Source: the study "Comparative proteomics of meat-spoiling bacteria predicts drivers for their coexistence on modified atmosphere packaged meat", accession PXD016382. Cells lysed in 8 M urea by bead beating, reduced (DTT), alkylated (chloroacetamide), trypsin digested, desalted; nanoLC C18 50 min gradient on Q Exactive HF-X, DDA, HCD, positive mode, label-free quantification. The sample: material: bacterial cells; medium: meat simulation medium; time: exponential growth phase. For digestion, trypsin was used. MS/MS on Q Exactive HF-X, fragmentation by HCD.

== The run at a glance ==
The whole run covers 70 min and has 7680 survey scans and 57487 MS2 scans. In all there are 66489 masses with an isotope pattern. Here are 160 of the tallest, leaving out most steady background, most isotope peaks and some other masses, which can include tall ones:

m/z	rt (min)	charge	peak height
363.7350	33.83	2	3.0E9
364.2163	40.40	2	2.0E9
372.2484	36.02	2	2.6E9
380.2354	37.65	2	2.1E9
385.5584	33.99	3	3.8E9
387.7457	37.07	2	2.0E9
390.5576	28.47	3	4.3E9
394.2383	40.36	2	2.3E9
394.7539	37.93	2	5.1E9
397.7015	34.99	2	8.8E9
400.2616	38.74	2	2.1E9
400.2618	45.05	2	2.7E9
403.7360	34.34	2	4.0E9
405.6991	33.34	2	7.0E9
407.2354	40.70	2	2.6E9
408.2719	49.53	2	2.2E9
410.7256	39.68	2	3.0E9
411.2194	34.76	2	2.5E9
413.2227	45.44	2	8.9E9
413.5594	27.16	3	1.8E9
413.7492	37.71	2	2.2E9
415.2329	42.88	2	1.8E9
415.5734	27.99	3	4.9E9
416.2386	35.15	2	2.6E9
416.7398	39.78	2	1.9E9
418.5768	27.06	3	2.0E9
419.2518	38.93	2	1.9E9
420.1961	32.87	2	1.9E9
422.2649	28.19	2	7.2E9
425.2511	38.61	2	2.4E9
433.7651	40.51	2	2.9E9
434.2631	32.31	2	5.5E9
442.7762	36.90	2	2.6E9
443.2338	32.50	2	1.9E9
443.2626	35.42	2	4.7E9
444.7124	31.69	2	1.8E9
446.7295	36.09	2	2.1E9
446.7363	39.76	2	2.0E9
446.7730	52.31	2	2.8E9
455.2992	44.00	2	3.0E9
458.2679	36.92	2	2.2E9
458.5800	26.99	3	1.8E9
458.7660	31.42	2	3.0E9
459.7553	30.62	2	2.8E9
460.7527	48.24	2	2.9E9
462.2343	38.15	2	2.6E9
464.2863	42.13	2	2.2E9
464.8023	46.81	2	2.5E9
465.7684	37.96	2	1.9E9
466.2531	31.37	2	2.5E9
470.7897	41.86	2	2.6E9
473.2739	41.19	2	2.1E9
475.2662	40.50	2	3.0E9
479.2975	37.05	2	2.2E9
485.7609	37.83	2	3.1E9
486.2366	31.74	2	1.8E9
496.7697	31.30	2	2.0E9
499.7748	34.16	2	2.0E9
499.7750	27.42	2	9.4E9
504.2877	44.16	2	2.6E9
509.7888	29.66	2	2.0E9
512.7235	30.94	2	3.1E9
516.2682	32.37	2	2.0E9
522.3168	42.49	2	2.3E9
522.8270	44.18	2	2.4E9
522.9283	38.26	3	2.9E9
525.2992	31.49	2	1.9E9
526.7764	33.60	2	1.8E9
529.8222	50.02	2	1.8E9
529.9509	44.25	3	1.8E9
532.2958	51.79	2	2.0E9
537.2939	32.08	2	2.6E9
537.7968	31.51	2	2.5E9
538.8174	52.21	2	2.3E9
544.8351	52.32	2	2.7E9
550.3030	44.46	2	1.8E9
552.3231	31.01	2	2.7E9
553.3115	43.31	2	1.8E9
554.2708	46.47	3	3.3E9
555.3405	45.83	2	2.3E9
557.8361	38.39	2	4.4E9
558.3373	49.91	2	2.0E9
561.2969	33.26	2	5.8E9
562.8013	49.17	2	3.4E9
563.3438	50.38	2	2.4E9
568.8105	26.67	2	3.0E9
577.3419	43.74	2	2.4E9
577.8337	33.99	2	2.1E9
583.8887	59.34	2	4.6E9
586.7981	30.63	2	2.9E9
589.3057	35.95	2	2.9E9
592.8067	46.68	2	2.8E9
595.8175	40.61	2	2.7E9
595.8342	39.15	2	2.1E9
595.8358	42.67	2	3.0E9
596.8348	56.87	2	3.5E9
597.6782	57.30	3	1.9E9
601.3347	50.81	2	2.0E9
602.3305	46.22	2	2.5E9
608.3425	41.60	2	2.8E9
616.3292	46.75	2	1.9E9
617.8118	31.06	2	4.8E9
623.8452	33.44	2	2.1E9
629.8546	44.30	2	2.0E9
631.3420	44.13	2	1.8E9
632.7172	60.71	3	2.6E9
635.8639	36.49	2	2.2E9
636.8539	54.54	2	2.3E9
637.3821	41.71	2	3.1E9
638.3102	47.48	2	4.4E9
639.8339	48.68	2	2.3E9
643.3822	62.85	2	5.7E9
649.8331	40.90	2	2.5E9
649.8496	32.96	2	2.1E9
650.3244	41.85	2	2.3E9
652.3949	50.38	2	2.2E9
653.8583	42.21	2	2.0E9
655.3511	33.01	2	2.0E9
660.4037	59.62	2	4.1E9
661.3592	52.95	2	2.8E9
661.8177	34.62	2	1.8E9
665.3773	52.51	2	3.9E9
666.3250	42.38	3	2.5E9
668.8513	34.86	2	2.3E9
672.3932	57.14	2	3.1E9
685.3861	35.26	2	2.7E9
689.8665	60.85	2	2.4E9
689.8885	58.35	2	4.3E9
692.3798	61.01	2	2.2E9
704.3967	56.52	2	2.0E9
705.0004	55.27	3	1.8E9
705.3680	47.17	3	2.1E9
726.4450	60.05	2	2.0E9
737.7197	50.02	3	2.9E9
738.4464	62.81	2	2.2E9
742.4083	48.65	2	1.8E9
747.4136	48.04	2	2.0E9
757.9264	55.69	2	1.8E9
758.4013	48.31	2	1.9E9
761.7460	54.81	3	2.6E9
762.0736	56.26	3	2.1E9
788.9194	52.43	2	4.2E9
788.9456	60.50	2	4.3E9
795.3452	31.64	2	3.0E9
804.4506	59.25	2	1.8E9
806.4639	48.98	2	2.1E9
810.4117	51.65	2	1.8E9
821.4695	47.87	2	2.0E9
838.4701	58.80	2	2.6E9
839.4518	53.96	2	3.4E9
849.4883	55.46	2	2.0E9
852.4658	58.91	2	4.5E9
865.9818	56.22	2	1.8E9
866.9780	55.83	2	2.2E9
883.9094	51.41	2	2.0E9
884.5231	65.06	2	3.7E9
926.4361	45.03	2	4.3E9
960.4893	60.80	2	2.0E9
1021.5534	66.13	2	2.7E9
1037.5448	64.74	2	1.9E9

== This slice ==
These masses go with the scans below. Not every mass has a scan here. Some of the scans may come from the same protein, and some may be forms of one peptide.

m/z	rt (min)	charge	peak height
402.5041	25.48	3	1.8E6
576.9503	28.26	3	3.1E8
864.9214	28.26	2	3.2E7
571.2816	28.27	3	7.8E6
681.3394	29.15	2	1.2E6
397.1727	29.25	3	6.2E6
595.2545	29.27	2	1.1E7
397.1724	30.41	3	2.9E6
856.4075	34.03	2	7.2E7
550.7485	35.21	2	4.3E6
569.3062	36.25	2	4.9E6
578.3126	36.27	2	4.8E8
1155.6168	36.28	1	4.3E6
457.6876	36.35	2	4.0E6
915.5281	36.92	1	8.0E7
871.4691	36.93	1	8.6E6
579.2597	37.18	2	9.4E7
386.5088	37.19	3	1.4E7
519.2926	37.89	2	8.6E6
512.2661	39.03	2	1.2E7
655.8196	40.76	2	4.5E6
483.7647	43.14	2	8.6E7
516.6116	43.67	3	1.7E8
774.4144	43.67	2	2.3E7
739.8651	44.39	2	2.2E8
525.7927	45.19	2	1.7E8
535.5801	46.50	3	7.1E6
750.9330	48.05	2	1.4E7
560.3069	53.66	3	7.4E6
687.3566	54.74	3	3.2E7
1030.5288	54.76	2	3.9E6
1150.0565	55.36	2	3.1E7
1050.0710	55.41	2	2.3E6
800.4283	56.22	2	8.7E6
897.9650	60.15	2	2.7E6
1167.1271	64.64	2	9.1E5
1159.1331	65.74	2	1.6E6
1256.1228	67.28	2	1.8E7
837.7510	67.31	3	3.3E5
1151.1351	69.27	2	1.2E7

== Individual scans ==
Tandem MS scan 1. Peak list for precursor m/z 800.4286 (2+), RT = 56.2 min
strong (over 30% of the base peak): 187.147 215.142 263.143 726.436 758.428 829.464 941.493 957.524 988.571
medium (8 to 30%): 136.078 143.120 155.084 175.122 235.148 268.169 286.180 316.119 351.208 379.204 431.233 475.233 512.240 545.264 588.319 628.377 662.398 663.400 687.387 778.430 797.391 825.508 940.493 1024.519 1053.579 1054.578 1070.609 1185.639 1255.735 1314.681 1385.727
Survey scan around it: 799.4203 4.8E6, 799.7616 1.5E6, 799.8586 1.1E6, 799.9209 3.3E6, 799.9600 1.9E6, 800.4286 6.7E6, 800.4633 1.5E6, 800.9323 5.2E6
Fragment annotation: y1 at 175.12; y4 at 475.23; y5 at 588.32; y6 at 687.39; y7 at 758.43; y8 at 829.46; y9 at 957.52; y10 at 1070.61; y11 at 1185.64; y12 at 1314.68; y13 at 1385.73; b2 at 215.14; b3 at 286.18; y9-NH3 at 940.49; y10-NH3 at 1053.58; b3-H2O at 268.17; b5-H2O at 512.24; a2 at 187.15; internal AED at 316.12
Best candidate: TIAEDLQAAVINADR
Assignment confidence: 99%

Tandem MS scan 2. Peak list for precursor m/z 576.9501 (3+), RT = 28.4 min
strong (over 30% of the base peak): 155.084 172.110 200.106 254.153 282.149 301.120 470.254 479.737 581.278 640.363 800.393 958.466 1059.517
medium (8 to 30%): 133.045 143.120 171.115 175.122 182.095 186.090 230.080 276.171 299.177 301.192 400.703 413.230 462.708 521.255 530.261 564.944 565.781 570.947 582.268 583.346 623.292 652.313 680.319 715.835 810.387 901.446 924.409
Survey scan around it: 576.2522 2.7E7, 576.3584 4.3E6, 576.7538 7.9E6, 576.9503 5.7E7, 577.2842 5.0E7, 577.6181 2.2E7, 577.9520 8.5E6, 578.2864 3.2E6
Fragment annotation: y1 at 175.12; y2 at 276.17; y3 at 413.23; y4 at 470.25; y5 at 583.35; y6 at 640.36; y7 at 800.39; y7^2+ at 400.70; y8 at 901.45; y9 at 958.47; y9^2+ at 479.74; y10 at 1059.52; y10^2+ at 530.26; y11^2+ at 565.78; y12^2+ at 623.29; y13^2+ at 680.32; y14^2+ at 715.84; b2 at 200.11; b3 at 299.18; y10-H2O^2+ at 521.26; b2-H2O at 182.10; b3-NH3 at 282.15; b6-H2O at 581.28; b7-H2O at 652.31; b9-H2O at 810.39; a2 at 172.11; prec-H2O^3+ at 570.95; internal AV-CO at 143.12; internal AV at 171.12; internal AN at 186.09; internal ND at 230.08; internal AND at 301.12; immonium C(cam) at 133.05
Best candidate: QAVANDATGTC(+57.02)GIGHTR
Assignment confidence: 99%

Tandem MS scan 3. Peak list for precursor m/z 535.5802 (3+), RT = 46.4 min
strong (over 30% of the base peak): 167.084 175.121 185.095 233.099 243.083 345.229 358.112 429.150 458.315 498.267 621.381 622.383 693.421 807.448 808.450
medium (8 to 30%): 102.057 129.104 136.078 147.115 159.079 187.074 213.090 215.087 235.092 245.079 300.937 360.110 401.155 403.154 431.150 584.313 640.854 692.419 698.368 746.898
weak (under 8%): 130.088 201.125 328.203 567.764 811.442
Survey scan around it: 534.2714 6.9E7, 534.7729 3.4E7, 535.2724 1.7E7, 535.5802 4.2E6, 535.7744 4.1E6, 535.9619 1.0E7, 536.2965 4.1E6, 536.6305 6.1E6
Fragment annotation: none
Best candidate: no reliable match

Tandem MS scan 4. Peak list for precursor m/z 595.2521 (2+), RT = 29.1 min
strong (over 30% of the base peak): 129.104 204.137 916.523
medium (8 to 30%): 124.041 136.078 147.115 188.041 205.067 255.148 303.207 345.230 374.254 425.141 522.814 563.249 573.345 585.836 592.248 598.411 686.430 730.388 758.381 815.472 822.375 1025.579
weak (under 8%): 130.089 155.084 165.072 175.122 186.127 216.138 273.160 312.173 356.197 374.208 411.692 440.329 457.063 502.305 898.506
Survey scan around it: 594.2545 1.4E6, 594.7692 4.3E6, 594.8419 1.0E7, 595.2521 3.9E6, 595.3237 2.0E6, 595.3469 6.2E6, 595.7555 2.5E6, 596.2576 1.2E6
Fragment annotation: y1 at 147.12; y6 at 822.38; y6^2+ at 411.69; b2 at 205.07; y1-NH3 at 130.09; prec-CH4SO^2+ at 563.25; immonium Y at 136.08
Best candidate: GM(+15.99)YPHYM(+15.99)MK
Assignment confidence: 45%
Not ruled out: GM(+15.99)YPHYMM(+15.99)K (45%)
The site of the modification is ambiguous.

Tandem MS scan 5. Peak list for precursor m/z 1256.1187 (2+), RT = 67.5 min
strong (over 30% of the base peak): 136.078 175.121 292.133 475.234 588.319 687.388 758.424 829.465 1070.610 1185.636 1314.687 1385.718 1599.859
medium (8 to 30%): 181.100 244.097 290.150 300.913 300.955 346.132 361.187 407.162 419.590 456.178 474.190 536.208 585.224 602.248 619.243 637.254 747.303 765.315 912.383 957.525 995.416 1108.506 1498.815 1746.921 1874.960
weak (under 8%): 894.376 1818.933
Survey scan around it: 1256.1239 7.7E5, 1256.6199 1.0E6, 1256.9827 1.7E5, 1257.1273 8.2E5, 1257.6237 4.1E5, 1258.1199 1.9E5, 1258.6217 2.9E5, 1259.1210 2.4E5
Against scan 1, this peptide measures about 911.38 Da heavier. Recurring here: scan 1's y6, y7, y8, y9, y10, y11, y12 and y13.
Fragment annotation: y1 at 175.12; y2 at 290.15; y3 at 361.19; y4 at 475.23; y5 at 588.32; y6 at 687.39; y7 at 758.42; y8 at 829.47; y9 at 957.53; y10 at 1070.61; y11 at 1185.64; y12 at 1314.69; y13 at 1385.72; y14 at 1498.82; y15 at 1599.86; y16 at 1746.92; b2 at 292.13; b3 at 407.16; b4 at 536.21; b5 at 637.25; b7 at 765.32; b8 at 912.38; b5-H2O at 619.24; b7-H2O at 747.30; b8-H2O at 894.38; b9-H2O at 995.42; b10-H2O at 1108.51; internal QD at 244.10; internal DET at 346.13; internal QDET at 474.19; immonium Y at 136.08
Best candidate: YQDETGAFTIAEDLQAAVINADR
Assignment confidence: 99%

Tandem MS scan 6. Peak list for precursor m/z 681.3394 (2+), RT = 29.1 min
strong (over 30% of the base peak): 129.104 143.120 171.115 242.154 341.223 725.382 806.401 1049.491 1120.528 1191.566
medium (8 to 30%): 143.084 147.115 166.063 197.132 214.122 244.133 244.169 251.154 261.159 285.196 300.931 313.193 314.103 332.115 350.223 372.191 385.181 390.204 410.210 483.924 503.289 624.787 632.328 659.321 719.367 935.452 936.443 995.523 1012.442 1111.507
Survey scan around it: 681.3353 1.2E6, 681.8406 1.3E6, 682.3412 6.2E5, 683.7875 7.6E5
Fragment annotation: y1 at 147.12; y2 at 261.16; y3 at 390.20; y4 at 503.29; y5 at 632.33; y6 at 719.37; y7 at 806.40; y8 at 935.45; y9 at 1049.49; y10 at 1120.53; y11 at 1191.57; b2 at 171.12; b3 at 242.15; b4 at 313.19; y1-H2O at 129.10; y2-NH3 at 244.13; y3-H2O at 372.19; b5-NH3 at 410.21; a2 at 143.12; a4 at 285.20; internal AA at 143.08; internal AAA at 214.12
Best candidate: VAAANESSELENK
Assignment confidence: 99%

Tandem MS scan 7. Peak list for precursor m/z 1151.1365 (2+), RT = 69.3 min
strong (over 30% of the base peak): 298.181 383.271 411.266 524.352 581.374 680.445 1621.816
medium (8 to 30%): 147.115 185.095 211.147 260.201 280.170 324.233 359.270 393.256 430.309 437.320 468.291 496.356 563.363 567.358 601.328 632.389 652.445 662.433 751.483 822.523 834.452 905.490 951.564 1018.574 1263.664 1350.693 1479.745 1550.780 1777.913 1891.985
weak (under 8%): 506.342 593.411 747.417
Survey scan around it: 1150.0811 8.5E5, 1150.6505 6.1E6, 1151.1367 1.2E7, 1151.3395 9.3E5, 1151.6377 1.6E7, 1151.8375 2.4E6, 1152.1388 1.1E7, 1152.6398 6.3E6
Fragment annotation: y1 at 147.12; y2 at 260.20; y3 at 359.27; y4 at 430.31; y6 at 632.39; y7 at 747.42; y8 at 834.45; y9 at 905.49; y10 at 1018.57; y12 at 1263.66; y13 at 1350.69; y14 at 1479.75; y15 at 1550.78; y16 at 1621.82; y18 at 1777.91; b2 at 185.10; b3 at 298.18; b4 at 411.27; b5 at 524.35; b6 at 581.37; b7 at 680.45; b8 at 751.48; b9 at 822.52; b10 at 951.56; b3-H2O at 280.17; b4-H2O at 393.26; b5-H2O at 506.34; b6-H2O at 563.36; b7-H2O at 662.43; a4 at 383.27; a5 at 496.36; a7 at 652.45; internal PL at 211.15; internal PLL at 324.23; internal PLLI at 437.32; internal PLLIGV at 593.41
Best candidate: SPLLIGVAAESNMLASDAMAVIK
Assignment confidence: 99%

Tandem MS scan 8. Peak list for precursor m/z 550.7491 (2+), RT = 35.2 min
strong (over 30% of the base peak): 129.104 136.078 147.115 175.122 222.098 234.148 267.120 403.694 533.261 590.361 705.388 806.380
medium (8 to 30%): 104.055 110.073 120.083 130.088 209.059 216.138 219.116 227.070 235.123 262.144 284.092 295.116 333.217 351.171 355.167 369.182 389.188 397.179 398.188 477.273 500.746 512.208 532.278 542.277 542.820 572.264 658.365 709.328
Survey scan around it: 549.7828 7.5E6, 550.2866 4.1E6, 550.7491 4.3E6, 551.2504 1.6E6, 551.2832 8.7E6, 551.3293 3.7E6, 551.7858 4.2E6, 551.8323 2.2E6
Fragment annotation: y1 at 147.12; y4 at 572.26; y5 at 709.33; y5^2+ at 355.17; y6 at 806.38; y6^2+ at 403.69; b2 at 295.12; y1-H2O at 129.10; y1-NH3 at 130.09; a2 at 267.12; internal YPH at 398.19; immonium M at 104.06; immonium H at 110.07; immonium Y at 136.08
Best candidate: MYPHYMMK
Assignment confidence: 98%

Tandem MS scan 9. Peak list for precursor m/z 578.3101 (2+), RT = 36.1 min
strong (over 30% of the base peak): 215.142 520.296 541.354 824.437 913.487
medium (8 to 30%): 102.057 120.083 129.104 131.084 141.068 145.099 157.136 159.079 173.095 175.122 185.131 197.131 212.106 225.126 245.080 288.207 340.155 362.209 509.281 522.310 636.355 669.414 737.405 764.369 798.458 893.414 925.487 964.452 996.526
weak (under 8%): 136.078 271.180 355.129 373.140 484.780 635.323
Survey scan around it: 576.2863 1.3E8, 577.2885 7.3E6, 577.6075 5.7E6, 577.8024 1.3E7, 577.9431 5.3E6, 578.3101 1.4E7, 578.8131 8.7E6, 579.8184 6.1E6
Fragment annotation: y1 at 175.12; y2 at 288.21; y5 at 541.35; y5^2+ at 271.18; y6 at 669.41; y7 at 798.46; y8 at 913.49; b2-H2O at 225.13; b3-H2O at 340.16; a1 at 102.06; a2 at 215.14; internal DE at 245.08; internal DEQ-H2O at 355.13; internal DEQ at 373.14
Best candidate: EIDEQPGVIR
Assignment confidence: 99%
Apparently also in the isolation window: GTATSTNSFIR/2 at m/z 577.80, with b2 at 159.08; y4 at 522.31; y5 at 636.36; y6 at 737.41; y7 at 824.44; y8 at 925.49; y9 at 996.53

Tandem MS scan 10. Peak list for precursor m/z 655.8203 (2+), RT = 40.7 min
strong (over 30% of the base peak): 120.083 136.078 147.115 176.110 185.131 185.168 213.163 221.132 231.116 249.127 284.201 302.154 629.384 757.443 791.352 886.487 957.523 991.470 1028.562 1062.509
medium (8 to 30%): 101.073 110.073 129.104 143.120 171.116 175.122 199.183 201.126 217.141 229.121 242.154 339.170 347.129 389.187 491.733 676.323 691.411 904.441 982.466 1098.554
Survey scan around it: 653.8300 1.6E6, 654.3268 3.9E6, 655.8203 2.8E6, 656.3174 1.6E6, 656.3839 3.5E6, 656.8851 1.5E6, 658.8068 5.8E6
Fragment annotation: y1 at 147.12; y6 at 676.32; y7 at 791.35; y8 at 904.44; y9 at 991.47; y10 at 1062.51; b2 at 249.13; y1-H2O at 129.10; b2-H2O at 231.12; b3-H2O at 302.15; b4-H2O at 389.19; a2 at 221.13; internal SI at 201.13; internal ID at 229.12; immonium F at 120.08
Best candidate: FTASIDADDVEK
Assignment confidence: 99%

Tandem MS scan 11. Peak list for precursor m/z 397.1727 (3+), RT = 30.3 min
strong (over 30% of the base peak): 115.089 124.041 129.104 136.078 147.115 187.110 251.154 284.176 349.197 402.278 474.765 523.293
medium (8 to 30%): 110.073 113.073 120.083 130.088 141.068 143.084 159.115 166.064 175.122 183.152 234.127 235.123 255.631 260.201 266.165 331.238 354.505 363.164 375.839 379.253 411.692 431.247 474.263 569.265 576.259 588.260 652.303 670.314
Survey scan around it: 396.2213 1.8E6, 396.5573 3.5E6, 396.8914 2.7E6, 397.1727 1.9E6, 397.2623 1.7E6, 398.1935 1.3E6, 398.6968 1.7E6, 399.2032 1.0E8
Fragment annotation: y1 at 147.12; y4 at 588.26; y5^2+ at 363.16; y6^2+ at 411.69; y1-NH3 at 130.09; immonium H at 110.07; immonium Y at 136.08
Best candidate: GM(+15.99)YPHYM(+15.99)MK
Assignment confidence: 55%
Not ruled out: GM(+15.99)YPHYMM(+15.99)K (40%)
The site of the modification is ambiguous.

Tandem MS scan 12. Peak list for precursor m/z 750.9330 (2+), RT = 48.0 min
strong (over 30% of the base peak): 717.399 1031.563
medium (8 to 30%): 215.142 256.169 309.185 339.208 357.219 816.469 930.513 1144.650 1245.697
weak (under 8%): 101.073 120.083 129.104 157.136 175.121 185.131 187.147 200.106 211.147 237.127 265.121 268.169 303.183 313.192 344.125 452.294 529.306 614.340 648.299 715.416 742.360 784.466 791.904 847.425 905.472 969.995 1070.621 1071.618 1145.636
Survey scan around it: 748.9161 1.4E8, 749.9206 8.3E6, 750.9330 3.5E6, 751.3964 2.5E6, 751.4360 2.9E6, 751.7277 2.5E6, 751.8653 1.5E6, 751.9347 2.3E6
Fragment annotation: y1 at 175.12; y7 at 717.40; y8 at 816.47; y9 at 930.51; y10 at 1031.56; y11 at 1144.65; y12 at 1245.70; y14^2+ at 715.42; b3 at 256.17; b4 at 357.22; b8 at 784.47; b4-H2O at 339.21; b5-H2O at 452.29; internal AI-CO at 157.14; internal AI at 185.13; internal IT-CO at 187.15; internal IT at 215.14
Best candidate: AAITLTNVPGSTLSR
Assignment confidence: 99%

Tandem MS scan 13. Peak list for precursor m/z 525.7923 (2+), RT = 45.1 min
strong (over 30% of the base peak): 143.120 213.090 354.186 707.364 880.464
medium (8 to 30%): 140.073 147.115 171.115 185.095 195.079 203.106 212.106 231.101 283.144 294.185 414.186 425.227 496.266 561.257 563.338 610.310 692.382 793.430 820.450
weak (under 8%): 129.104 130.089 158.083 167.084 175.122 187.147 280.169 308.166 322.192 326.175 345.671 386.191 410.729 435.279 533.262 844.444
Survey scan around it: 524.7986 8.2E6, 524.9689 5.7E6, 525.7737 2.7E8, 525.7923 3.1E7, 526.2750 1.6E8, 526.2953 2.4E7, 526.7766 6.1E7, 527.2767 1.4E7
Fragment annotation: y1 at 175.12; y2 at 322.19; y3 at 435.28; y4 at 563.34; y5 at 692.38; y6 at 793.43; y7 at 880.46; b2 at 171.12; a2 at 143.12
Best candidate: GLSTEQIFR
Assignment confidence: 99%
Apparently also in the isolation window: ETLPNAMFK/2 at m/z 525.78, with y1 at 147.12; b2 at 231.10; y2 at 294.19; y3 at 425.23; y4 at 496.27; y5 at 610.31; y6 at 707.36; y7 at 820.45

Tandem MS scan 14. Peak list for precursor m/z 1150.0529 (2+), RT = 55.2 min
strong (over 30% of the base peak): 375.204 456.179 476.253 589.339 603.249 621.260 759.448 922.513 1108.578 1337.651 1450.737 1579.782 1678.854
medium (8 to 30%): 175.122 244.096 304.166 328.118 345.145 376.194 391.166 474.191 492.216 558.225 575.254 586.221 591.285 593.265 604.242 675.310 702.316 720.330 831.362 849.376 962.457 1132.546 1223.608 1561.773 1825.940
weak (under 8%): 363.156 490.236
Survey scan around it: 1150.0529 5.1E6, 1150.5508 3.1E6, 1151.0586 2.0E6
Fragment annotation: y1 at 175.12; y2 at 304.17; y3 at 375.20; y4 at 476.25; y5 at 589.34; y7 at 759.45; y8 at 922.51; y10 at 1108.58; y11 at 1223.61; y12 at 1337.65; y13 at 1450.74; y14 at 1579.78; y15 at 1678.85; b4 at 474.19; b5 at 621.26; b6 at 720.33; b7 at 849.38; b8 at 962.46; y14-H2O at 1561.77; b3-H2O at 328.12; b4-H2O at 456.18; b5-H2O at 603.25; b6-H2O at 702.32; b7-H2O at 831.36; a5 at 593.27; internal DQ at 244.10; internal TDQ at 345.15; internal FVE at 376.19; internal DQF at 391.17; internal DQFV at 490.24; internal TDQF at 492.22
Best candidate: ETDQFVEINDGEYGILTAER
Assignment confidence: 99%

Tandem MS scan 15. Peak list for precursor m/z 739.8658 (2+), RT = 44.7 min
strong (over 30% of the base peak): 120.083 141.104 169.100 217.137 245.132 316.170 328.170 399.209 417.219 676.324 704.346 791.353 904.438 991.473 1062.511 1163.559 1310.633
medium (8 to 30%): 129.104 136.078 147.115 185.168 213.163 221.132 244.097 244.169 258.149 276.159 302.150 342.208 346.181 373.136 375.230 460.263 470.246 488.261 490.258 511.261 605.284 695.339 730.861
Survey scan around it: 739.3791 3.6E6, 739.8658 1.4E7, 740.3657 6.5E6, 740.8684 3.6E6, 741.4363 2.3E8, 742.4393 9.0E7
Compared with scan 10, this peptide measures about 168.09 Da heavier. The peaks in common include that scan's y1, y6, y7, y8, y9 and y10. Moved by the same mass: scan 10's b2 to 417.22 (b4 here).
Fragment annotation: y1 at 147.12; y2 at 276.16; y3 at 375.23; y4 at 490.26; y5 at 605.28; y6 at 676.32; y7 at 791.35; y8 at 904.44; y9 at 991.47; y10 at 1062.51; y11 at 1163.56; y12 at 1310.63; y13^2+ at 704.35; b2 at 169.10; b3 at 316.17; b4 at 417.22; b5 at 488.26; y1-H2O at 129.10; y2-H2O at 258.15; y13-H2O^2+ at 695.34; b4-H2O at 399.21; b5-H2O at 470.25; a2 at 141.10; a5 at 460.26; prec-H2O^2+ at 730.86; internal PF-CO at 217.14; internal PF at 245.13; internal PFT-H2O at 328.17; internal PFT at 346.18; immonium F at 120.08
Best candidate: APFTASIDADDVEK
Assignment confidence: 99%

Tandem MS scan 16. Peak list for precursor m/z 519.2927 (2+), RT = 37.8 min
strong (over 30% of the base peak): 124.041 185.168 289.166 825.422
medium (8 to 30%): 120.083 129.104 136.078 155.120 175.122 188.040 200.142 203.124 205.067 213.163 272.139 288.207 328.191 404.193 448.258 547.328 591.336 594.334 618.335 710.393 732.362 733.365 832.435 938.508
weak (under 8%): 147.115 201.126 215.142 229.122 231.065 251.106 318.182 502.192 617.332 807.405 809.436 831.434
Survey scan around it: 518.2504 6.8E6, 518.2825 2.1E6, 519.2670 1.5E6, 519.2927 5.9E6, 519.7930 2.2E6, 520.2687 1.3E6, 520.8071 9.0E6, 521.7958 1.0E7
Fragment annotation: y1 at 175.12; y4 at 448.26; y5 at 547.33; y6 at 710.39; y7 at 825.42; y8 at 938.51; b2 at 213.16; b3 at 328.19; y7-H2O at 807.41; a2 at 185.17; internal LD-CO at 201.13; internal LD at 229.12; immonium Y at 136.08
Best candidate: VLDYVATTR
Assignment confidence: 99%

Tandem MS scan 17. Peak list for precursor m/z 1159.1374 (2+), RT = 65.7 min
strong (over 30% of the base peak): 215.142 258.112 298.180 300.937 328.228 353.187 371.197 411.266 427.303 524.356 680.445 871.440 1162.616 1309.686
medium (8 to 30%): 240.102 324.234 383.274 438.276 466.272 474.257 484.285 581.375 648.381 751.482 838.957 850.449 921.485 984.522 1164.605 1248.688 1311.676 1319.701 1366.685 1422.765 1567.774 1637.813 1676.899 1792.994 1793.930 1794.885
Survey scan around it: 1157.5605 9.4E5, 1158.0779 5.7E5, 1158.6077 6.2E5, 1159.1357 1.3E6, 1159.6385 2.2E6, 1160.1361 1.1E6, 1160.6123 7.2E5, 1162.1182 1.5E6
Against scan 7, this peptide measures about 16.00 Da heavier. The peaks in common include scan 7's b3, b4, b5, b6, b7 and b8. Moved by the same mass: that scan's y6 to 648.38, y8 to 850.45, y9 to 921.49, y13 to 1366.69, y16 to 1637.81.
Fragment annotation: y6 at 648.38; y8 at 850.45; y9 at 921.49; y13 at 1366.69; y16 at 1637.81; b3 at 298.18; b4 at 411.27; b5 at 524.36; b6 at 581.38; b7 at 680.45; b8 at 751.48; a4 at 383.27; internal PLL at 324.23; internal VAAE at 371.20
Best candidate: SPLLIGVAAESNMLASDAM(+15.99)AVIK
Assignment confidence: 90%

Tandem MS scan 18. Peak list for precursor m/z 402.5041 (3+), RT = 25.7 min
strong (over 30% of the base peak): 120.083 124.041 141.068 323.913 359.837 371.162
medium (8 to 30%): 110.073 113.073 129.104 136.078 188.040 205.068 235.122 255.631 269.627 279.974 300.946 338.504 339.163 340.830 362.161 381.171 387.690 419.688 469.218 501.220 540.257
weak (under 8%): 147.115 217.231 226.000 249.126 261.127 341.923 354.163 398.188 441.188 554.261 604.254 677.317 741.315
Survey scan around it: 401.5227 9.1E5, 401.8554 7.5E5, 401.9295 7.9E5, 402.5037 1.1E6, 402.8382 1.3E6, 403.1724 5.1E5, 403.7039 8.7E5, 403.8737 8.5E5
Fragment annotation: y1 at 147.12; y3 at 441.19; y4 at 604.25; y5 at 741.32; y5^2+ at 371.16; y6^2+ at 419.69; y7^2+ at 501.22; b2 at 205.07; y1-H2O at 129.10; y2-NH3 at 261.13; b2-CH4SO at 141.07; prec-CH4SO^3+ at 381.17; internal YPH at 398.19; immonium H at 110.07; immonium Y at 136.08
Best candidate: GM(+15.99)YPHYM(+31.99)MK
Assignment confidence: 50%
Not ruled out: GM(+15.99)YPHYMM(+31.99)K (40%)
The site of the modification is ambiguous.

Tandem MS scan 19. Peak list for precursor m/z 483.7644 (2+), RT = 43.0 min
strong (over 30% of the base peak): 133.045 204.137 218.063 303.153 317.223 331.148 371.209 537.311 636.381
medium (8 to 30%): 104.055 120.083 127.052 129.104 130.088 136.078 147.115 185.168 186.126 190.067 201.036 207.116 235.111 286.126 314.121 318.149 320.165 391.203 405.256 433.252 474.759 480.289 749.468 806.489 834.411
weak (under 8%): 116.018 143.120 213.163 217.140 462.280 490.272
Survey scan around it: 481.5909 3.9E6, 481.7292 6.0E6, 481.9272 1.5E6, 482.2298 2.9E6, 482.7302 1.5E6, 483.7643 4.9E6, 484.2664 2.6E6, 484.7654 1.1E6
Fragment annotation: y1 at 147.12; y2 at 204.14; y3 at 317.22; y4 at 480.29; y5 at 537.31; y6 at 636.38; y7 at 749.47; y8 at 806.49; b2 at 218.06; b3 at 331.15; y1-H2O at 129.10; y1-NH3 at 130.09; y2-H2O at 186.13; y4-H2O at 462.28; a1 at 133.05; a2 at 190.07; a3 at 303.15; prec-H2O^2+ at 474.76; internal IV-CO at 185.17; internal IV at 213.16; internal VGY at 320.17; internal GYIG at 391.20; internal IVGY at 433.25; immonium Y at 136.08
Best candidate: C(+57.02)GIVGYIGK
Assignment confidence: 99%

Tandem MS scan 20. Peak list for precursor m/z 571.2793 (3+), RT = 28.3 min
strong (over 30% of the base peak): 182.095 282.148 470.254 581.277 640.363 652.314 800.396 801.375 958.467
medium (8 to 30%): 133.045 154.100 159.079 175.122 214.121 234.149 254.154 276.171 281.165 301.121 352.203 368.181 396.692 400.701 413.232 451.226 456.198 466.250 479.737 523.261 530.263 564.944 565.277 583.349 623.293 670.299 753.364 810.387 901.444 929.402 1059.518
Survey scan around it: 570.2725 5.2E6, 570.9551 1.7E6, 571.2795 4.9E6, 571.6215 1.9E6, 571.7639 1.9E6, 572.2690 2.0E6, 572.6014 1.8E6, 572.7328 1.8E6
Relative to scan 2, the neutral mass is about 17.01 Da lighter. The peaks in common include that scan's y7, y7^2+, y8, y9, y9^2+, y10, y10^2+ and y12^2+.
Fragment annotation: y1 at 175.12; y2 at 276.17; y3 at 413.23; y4 at 470.25; y6 at 640.36; y7 at 800.40; y7^2+ at 400.70; y8 at 901.44; y8^2+ at 451.23; y9 at 958.47; y9^2+ at 479.74; y10 at 1059.52; y10^2+ at 530.26; y12^2+ at 623.29; b3 at 282.15; a3 at 254.15; internal TG at 159.08; internal AND at 301.12; immonium C(cam) at 133.05
Best candidate: (-17.03)-QAVANDATGTC(+57.02)GIGHTR
Assignment confidence: 90%

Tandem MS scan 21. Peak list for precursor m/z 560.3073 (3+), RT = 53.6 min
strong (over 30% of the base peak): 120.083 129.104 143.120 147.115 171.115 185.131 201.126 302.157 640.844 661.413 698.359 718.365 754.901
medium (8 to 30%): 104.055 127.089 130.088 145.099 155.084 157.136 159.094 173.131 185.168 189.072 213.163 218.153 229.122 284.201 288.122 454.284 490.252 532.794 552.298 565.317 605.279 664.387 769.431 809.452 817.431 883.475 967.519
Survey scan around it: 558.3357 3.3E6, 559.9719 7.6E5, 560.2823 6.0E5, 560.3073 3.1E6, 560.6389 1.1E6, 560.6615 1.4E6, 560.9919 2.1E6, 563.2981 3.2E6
Fragment annotation: y1 at 147.12; y2 at 218.15; y11^2+ at 640.84; y12^2+ at 698.36; y13^2+ at 754.90; b2 at 171.12; b3 at 284.20; y1-H2O at 129.10; y1-NH3 at 130.09; y2-NH3 at 201.13; a2 at 143.12; internal PG-CO at 127.09; internal PG at 155.08; internal ID at 229.12; immonium F at 120.08
Best candidate: GLIDSERPGELFFAK
Assignment confidence: 90%

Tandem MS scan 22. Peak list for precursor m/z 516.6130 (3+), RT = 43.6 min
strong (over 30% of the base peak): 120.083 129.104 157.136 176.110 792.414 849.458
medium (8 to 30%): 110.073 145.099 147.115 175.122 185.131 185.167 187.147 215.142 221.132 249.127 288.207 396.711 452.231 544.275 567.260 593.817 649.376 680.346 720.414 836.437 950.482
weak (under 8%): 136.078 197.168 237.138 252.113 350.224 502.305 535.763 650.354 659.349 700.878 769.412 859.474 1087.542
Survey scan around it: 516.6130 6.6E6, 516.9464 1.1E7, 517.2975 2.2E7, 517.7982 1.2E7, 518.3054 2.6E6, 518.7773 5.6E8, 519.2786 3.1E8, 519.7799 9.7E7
Fragment annotation: y1 at 175.12; y3 at 452.23; y4 at 567.26; y5 at 680.35; y7 at 836.44; y8 at 950.48; y9 at 1087.54; y9^2+ at 544.28; y11^2+ at 650.35; y12^2+ at 700.88; b2 at 249.13; b7 at 769.41; y9-NH3^2+ at 535.76; a2 at 221.13; internal TI-CO at 187.15; internal TI at 215.14; internal VH at 237.14; internal HN at 252.11; internal IVH at 350.22; immonium H at 110.07; immonium F at 120.08; immonium Y at 136.08
Best candidate: FTIVHNGVIDNYR
Assignment confidence: 99%
Apparently also in the isolation window: AIEAFNQLK/2 at m/z 517.30, with y1 at 147.12; b2 at 185.13; y4 at 502.31; y5 at 649.38; y6 at 720.41; y7 at 849.46

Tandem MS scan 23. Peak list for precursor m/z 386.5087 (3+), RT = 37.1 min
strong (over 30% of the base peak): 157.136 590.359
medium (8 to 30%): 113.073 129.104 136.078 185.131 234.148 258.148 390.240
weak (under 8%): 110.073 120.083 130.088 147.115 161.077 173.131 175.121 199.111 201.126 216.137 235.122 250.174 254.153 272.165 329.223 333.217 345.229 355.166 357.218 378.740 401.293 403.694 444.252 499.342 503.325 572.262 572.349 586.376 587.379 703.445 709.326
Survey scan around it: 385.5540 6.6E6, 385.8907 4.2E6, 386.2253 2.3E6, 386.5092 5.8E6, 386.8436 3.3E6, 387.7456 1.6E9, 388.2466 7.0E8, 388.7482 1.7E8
Against scan 8, the neutral mass is about 57.02 Da heavier. Recurring here: scan 8's y1, y4, y5, y5^2+ and y6^2+.
Fragment annotation: y1 at 147.12; y4 at 572.26; y5 at 709.33; y5^2+ at 355.17; y6^2+ at 403.69; y1-H2O at 129.10; y1-NH3 at 130.09; a2 at 161.08; immonium H at 110.07; immonium Y at 136.08
Best candidate: GMYPHYMMK
Assignment confidence: 90%

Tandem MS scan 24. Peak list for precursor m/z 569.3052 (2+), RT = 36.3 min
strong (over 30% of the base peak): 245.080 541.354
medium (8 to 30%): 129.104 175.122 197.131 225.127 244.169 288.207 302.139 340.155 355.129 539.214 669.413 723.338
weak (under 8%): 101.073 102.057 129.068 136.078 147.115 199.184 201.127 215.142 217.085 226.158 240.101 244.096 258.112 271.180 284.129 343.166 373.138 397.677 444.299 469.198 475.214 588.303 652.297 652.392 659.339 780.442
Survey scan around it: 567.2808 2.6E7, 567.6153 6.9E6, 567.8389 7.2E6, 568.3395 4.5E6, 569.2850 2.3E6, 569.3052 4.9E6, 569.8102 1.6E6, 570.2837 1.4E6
Relative to scan 9, the neutral mass is about 18.01 Da lighter. Recurring here: scan 9's y1, y2, y5, y5^2+ and y6. Moved by the same mass: scan 9's y7 to 780.44.
Fragment annotation: y1 at 175.12; y2 at 288.21; y4 at 444.30; y5 at 541.35; y5^2+ at 271.18; y6 at 669.41; y7 at 780.44; b4 at 469.20; y6-NH3 at 652.39; b2-H2O at 225.13; b3-H2O at 340.16; a1 at 102.06; a2 at 215.14; internal E(-18.01)Q at 240.10; internal DE(-18.01)Q at 355.13; immonium Q at 101.07
Best candidate: EIDE(-18.01)QPGVIR
Assignment confidence: 65%
Not ruled out: EID(-18.01)EQPGVIR (15%); E(-18.01)IDEQPGVIR (10%)
The site of the modification is ambiguous.

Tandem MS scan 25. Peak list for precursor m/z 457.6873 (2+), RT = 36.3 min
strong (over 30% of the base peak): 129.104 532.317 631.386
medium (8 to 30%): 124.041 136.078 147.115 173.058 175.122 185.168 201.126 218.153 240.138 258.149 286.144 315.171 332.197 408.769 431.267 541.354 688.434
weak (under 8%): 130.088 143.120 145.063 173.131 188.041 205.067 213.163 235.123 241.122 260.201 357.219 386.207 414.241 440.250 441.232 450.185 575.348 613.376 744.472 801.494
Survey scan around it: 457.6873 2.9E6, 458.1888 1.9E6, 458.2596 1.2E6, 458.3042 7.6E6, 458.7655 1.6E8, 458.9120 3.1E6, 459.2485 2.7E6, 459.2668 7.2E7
Fragment annotation: none
Best candidate: unassigned

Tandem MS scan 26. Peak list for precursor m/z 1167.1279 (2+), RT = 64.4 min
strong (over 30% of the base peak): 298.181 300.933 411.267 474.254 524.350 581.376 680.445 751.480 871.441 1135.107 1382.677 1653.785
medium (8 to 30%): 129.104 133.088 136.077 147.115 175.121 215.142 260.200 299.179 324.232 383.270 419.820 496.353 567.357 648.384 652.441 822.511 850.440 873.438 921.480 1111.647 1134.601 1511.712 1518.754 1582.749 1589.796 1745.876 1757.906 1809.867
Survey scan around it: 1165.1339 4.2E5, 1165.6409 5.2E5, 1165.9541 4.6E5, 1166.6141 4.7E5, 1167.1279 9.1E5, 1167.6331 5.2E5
Against scan 17, the neutral mass is about 15.98 Da heavier. The peaks in common include that scan's b4, b5, b6, b7, b8, y6, y8 and y9. Shifted by that mass: scan 17's y13 to 1382.68, y16 to 1653.79.
Fragment annotation: y1 at 147.12; y2 at 260.20; y6 at 648.38; y8 at 850.44; y9 at 921.48; y13 at 1382.68; y14 at 1511.71; y15 at 1582.75; y16 at 1653.79; y18 at 1809.87; b3 at 298.18; b4 at 411.27; b5 at 524.35; b6 at 581.38; b7 at 680.45; b8 at 751.48; b9 at 822.51; y1-H2O at 129.10; y16-CH4SO at 1589.80; b12-H2O at 1134.60; a4 at 383.27; a5 at 496.35; internal PLL at 324.23
Best candidate: SPLLIGVAAESNM(+15.99)LASDAM(+15.99)AVIK
Assignment confidence: 99%

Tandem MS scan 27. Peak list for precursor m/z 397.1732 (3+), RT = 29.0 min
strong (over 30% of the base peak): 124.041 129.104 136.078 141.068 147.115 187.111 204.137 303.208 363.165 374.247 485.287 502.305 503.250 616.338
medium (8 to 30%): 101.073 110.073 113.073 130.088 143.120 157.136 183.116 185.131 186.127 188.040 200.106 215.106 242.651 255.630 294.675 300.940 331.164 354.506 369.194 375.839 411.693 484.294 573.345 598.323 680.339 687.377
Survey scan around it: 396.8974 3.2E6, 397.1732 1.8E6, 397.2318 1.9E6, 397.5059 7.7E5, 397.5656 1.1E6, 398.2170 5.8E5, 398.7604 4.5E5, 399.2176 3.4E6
Fragment annotation: y1 at 147.12; y5^2+ at 363.17; y6^2+ at 411.69; y1-NH3 at 130.09; immonium H at 110.07; immonium Y at 136.08
Best candidate: GM(+15.99)YPHYM(+15.99)MK
Assignment confidence: 45%
Not ruled out: GM(+15.99)YPHYMM(+15.99)K (35%); GMYPHYM(+15.99)M(+15.99)K (5%)
The site of the modification is ambiguous.

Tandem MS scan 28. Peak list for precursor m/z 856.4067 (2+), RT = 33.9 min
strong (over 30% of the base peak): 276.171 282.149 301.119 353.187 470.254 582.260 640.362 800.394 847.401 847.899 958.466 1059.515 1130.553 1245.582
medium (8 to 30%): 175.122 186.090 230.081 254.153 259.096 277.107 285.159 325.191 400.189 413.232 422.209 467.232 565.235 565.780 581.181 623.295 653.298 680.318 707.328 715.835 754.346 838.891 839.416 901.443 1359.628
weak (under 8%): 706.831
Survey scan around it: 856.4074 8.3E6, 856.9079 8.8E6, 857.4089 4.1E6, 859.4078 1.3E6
The same neutral mass as scan 20, in a different charge state, but 6 min later. The peaks in common include scan 20's y3, y4, y6, y7, y8, y9, y10 and y12^2+.
Fragment annotation: y1 at 175.12; y2 at 276.17; y3 at 413.23; y4 at 470.25; y6 at 640.36; y7 at 800.39; y8 at 901.44; y9 at 958.47; y10 at 1059.52; y11 at 1130.55; y11^2+ at 565.78; y12 at 1245.58; y12^2+ at 623.30; y13 at 1359.63; y13^2+ at 680.32; y14^2+ at 715.84; b3 at 282.15; b4 at 353.19; b5 at 467.23; b6 at 582.26; b7 at 653.30; b8 at 754.35; y14-H2O^2+ at 706.83; y14-NH3^2+ at 707.33; b6-NH3 at 565.24; a3 at 254.15; a4 at 325.19; prec-H2O^2+ at 847.40; prec-NH3^2+ at 847.90; internal AN at 186.09; internal ND at 230.08; internal VAN at 285.16; internal AND at 301.12; internal VAND at 400.19
Best candidate: (-17.03)-QAVANDATGTC(+57.02)GIGHTR
Assignment confidence: 99%

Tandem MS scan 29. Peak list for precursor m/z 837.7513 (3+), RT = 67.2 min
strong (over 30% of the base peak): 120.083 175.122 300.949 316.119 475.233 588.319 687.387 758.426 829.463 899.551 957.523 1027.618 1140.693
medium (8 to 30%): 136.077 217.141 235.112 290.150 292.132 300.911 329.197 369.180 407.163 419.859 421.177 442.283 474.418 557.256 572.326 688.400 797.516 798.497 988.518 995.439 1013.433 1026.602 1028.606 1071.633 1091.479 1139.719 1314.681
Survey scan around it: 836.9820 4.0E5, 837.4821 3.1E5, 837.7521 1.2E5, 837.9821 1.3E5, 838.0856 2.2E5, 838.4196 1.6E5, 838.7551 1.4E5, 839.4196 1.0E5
The same neutral mass as scan 5, in a different charge state and at about the same time. Shared peaks include scan 5's y2, y4, y5, y6, y7, y8, y9 and y12.
Fragment annotation: y1 at 175.12; y2 at 290.15; y4 at 475.23; y5 at 588.32; y6 at 687.39; y7 at 758.43; y8 at 829.46; y9 at 957.52; y12 at 1314.68; y19^2+ at 988.52; b2 at 292.13; b3 at 407.16; b9 at 1013.43; internal AED at 316.12; immonium F at 120.08; immonium Y at 136.08
Best candidate: YQDETGAFTIAEDLQAAVINADR
Assignment confidence: 99%
Apparently also in the isolation window: FSEGLLQTLIEIGPR/2 at m/z 836.98, with b2 at 235.11; y3 at 329.20; b4 at 421.18; y4 at 442.28; y9 at 1026.60

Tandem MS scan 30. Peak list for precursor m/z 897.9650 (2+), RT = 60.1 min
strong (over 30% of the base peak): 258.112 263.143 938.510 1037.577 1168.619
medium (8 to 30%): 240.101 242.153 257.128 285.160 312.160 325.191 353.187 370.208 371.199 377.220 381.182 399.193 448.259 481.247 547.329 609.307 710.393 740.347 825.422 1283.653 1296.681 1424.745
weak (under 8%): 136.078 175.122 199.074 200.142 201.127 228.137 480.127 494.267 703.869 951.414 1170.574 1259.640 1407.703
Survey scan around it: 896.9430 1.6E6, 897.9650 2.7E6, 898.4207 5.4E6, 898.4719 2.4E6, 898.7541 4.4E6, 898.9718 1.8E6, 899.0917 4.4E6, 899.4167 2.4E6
Relative to scan 16, this peptide measures about 757.34 Da heavier. Shared peaks include that scan's y1, y4, y5, y6, y7 and y8.
Fragment annotation: y1 at 175.12; y3 at 377.22; y4 at 448.26; y5 at 547.33; y6 at 710.39; y7 at 825.42; y8 at 938.51; y9 at 1037.58; y10 at 1168.62; y11 at 1296.68; y12 at 1424.75; b2 at 258.11; b3 at 371.20; y12-NH3 at 1407.70; y12-H2O^2+ at 703.87; b2-H2O at 240.10; b3-H2O at 353.19; b4-H2O at 481.25; b5-H2O at 609.31; b6-H2O at 740.35; internal QI at 242.15; internal QQ at 257.13; internal YV at 263.14; immonium Y at 136.08
Best candidate: EQIQQMVLDYVATTR
Assignment confidence: 90%

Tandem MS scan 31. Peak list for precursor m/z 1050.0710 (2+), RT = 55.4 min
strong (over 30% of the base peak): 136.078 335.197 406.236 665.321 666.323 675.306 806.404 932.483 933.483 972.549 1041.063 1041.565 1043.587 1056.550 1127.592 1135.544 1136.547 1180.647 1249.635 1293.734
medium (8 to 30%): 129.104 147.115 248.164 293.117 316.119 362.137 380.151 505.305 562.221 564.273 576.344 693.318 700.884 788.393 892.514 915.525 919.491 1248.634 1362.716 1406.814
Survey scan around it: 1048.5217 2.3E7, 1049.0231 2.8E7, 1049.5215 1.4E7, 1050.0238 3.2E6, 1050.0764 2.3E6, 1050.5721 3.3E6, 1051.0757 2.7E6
Fragment annotation: y1 at 147.12; y2 at 248.16; y3 at 335.20; y4 at 406.24; y5 at 505.31; y6 at 576.34; y9 at 915.53; y10 at 972.55; y11 at 1043.59; y12 at 1180.65; y13 at 1293.73; y14 at 1406.81; y17^2+ at 892.51; b3 at 316.12; b6 at 693.32; b7 at 806.40; b8 at 919.49; b9 at 1056.55; b10 at 1127.59; y1-H2O at 129.10; b5-H2O at 562.22; b6-H2O at 675.31; b7-H2O at 788.39; a6 at 665.32; prec-H2O^2+ at 1041.06; prec-NH3^2+ at 1041.57; internal DYT-H2O at 362.14; internal DYT at 380.15; immonium Y at 136.08
Best candidate: EADYTLLLHAGPEIAVASTK
Assignment confidence: 99%

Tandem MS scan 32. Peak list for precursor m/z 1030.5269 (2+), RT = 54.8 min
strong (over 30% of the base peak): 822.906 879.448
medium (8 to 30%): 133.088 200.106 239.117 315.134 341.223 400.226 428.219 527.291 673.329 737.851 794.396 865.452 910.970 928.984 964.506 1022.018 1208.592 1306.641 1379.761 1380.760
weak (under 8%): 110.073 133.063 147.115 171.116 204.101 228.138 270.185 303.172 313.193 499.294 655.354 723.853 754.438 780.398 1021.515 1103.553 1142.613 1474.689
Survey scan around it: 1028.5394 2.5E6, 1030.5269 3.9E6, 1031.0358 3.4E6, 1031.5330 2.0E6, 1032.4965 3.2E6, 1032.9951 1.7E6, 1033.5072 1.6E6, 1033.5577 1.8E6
Fragment annotation: y1 at 133.06; y2 at 204.10; y3 at 303.17; y12 at 1306.64; b2 at 200.11; b3 at 315.13; b4 at 428.22; b5 at 527.29; b6 at 655.35; b11 at 1208.59; b12^2+ at 673.33; b13 at 1474.69; b13^2+ at 737.85; b14^2+ at 794.40; b15^2+ at 822.91; b16^2+ at 879.45; b17^2+ at 928.98; b18^2+ at 964.51; a4 at 400.23; a5 at 499.29; prec-NH3^2+ at 1022.02; internal LG at 171.12; internal VQ at 228.14; internal GIV at 270.19; internal IVQ at 341.22; immonium H at 110.07
Best candidate: AQDIVQVHDMAHELGIVAN
Assignment confidence: 99%

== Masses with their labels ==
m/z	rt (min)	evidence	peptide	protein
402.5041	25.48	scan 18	GM(+15.99)YPHYM(+31.99)MK (site uncertain)	glmS
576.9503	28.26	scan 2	QAVANDATGTC(+57.02)GIGHTR	glmS
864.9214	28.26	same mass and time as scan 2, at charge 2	QAVANDATGTC(+57.02)GIGHTR	glmS
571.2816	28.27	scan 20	(-17.03)-QAVANDATGTC(+57.02)GIGHTR	glmS
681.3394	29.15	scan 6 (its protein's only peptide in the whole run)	VAAANESSELENK	Membrane transport protein MMPL domain-containing protein (A0A291BX12) (rests on one peptide)
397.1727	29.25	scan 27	GM(+15.99)YPHYM(+15.99)MK (site uncertain)	glmS
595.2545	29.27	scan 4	GM(+15.99)YPHYM(+15.99)MK (site uncertain)	glmS
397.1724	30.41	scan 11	GM(+15.99)YPHYM(+15.99)MK (site uncertain)	glmS
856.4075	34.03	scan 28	(-17.03)-QAVANDATGTC(+57.02)GIGHTR	glmS
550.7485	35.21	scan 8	MYPHYMMK	glmS
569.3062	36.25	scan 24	EIDE(-18.01)QPGVIR (site uncertain)	glmS
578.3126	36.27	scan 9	EIDEQPGVIR	glmS
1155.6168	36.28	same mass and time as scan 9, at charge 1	EIDEQPGVIR	glmS
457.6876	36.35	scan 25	not assigned	-
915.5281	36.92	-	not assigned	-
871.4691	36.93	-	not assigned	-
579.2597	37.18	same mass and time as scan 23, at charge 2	GMYPHYMMK	glmS
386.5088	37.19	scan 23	GMYPHYMMK	glmS
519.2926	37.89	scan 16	VLDYVATTR	glmS
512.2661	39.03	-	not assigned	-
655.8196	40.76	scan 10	FTASIDADDVEK	glmS
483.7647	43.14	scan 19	C(+57.02)GIVGYIGK	glmS
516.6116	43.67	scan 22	FTIVHNGVIDNYR	glmS
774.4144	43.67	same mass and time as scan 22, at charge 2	FTIVHNGVIDNYR	glmS
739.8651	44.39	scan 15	APFTASIDADDVEK	glmS
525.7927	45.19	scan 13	GLSTEQIFR	glmS
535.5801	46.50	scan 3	not assigned	-
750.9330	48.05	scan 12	AAITLTNVPGSTLSR	glmS
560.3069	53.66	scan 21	GLIDSERPGELFFAK	glmS
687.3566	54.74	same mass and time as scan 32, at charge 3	AQDIVQVHDMAHELGIVAN	glmS
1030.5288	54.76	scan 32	AQDIVQVHDMAHELGIVAN	glmS
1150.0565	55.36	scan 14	ETDQFVEINDGEYGILTAER	glmS
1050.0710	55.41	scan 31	EADYTLLLHAGPEIAVASTK	glmS
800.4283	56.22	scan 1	TIAEDLQAAVINADR	glmS
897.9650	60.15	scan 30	EQIQQMVLDYVATTR	glmS
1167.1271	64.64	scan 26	SPLLIGVAAESNM(+15.99)LASDAM(+15.99)AVIK	glmS
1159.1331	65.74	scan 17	SPLLIGVAAESNMLASDAM(+15.99)AVIK	glmS
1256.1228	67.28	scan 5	YQDETGAFTIAEDLQAAVINADR	glmS
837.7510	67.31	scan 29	YQDETGAFTIAEDLQAAVINADR	glmS
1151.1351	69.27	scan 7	SPLLIGVAAESNMLASDAMAVIK	glmS

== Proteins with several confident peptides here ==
- Scans 1, 2, 4, 5, 7, 8, 9, 10, 11, 12, 13, 14, 15, 16, 17, 18, 19, 20, 21, 22, 23, 24, 26, 27, 28, 29, 30, 31 and 32: 19 peptides of Glutamine--fructose-6-phosphate aminotransferase [isomerizing] (glmS, A0A1D2L2N9). These scans cover residues 2-10, 56-72, 94-106, 138-146, 159-173, 176-218, 233-265, 271-293, 367-401, 420-438 and 448-462 of its 601 residues.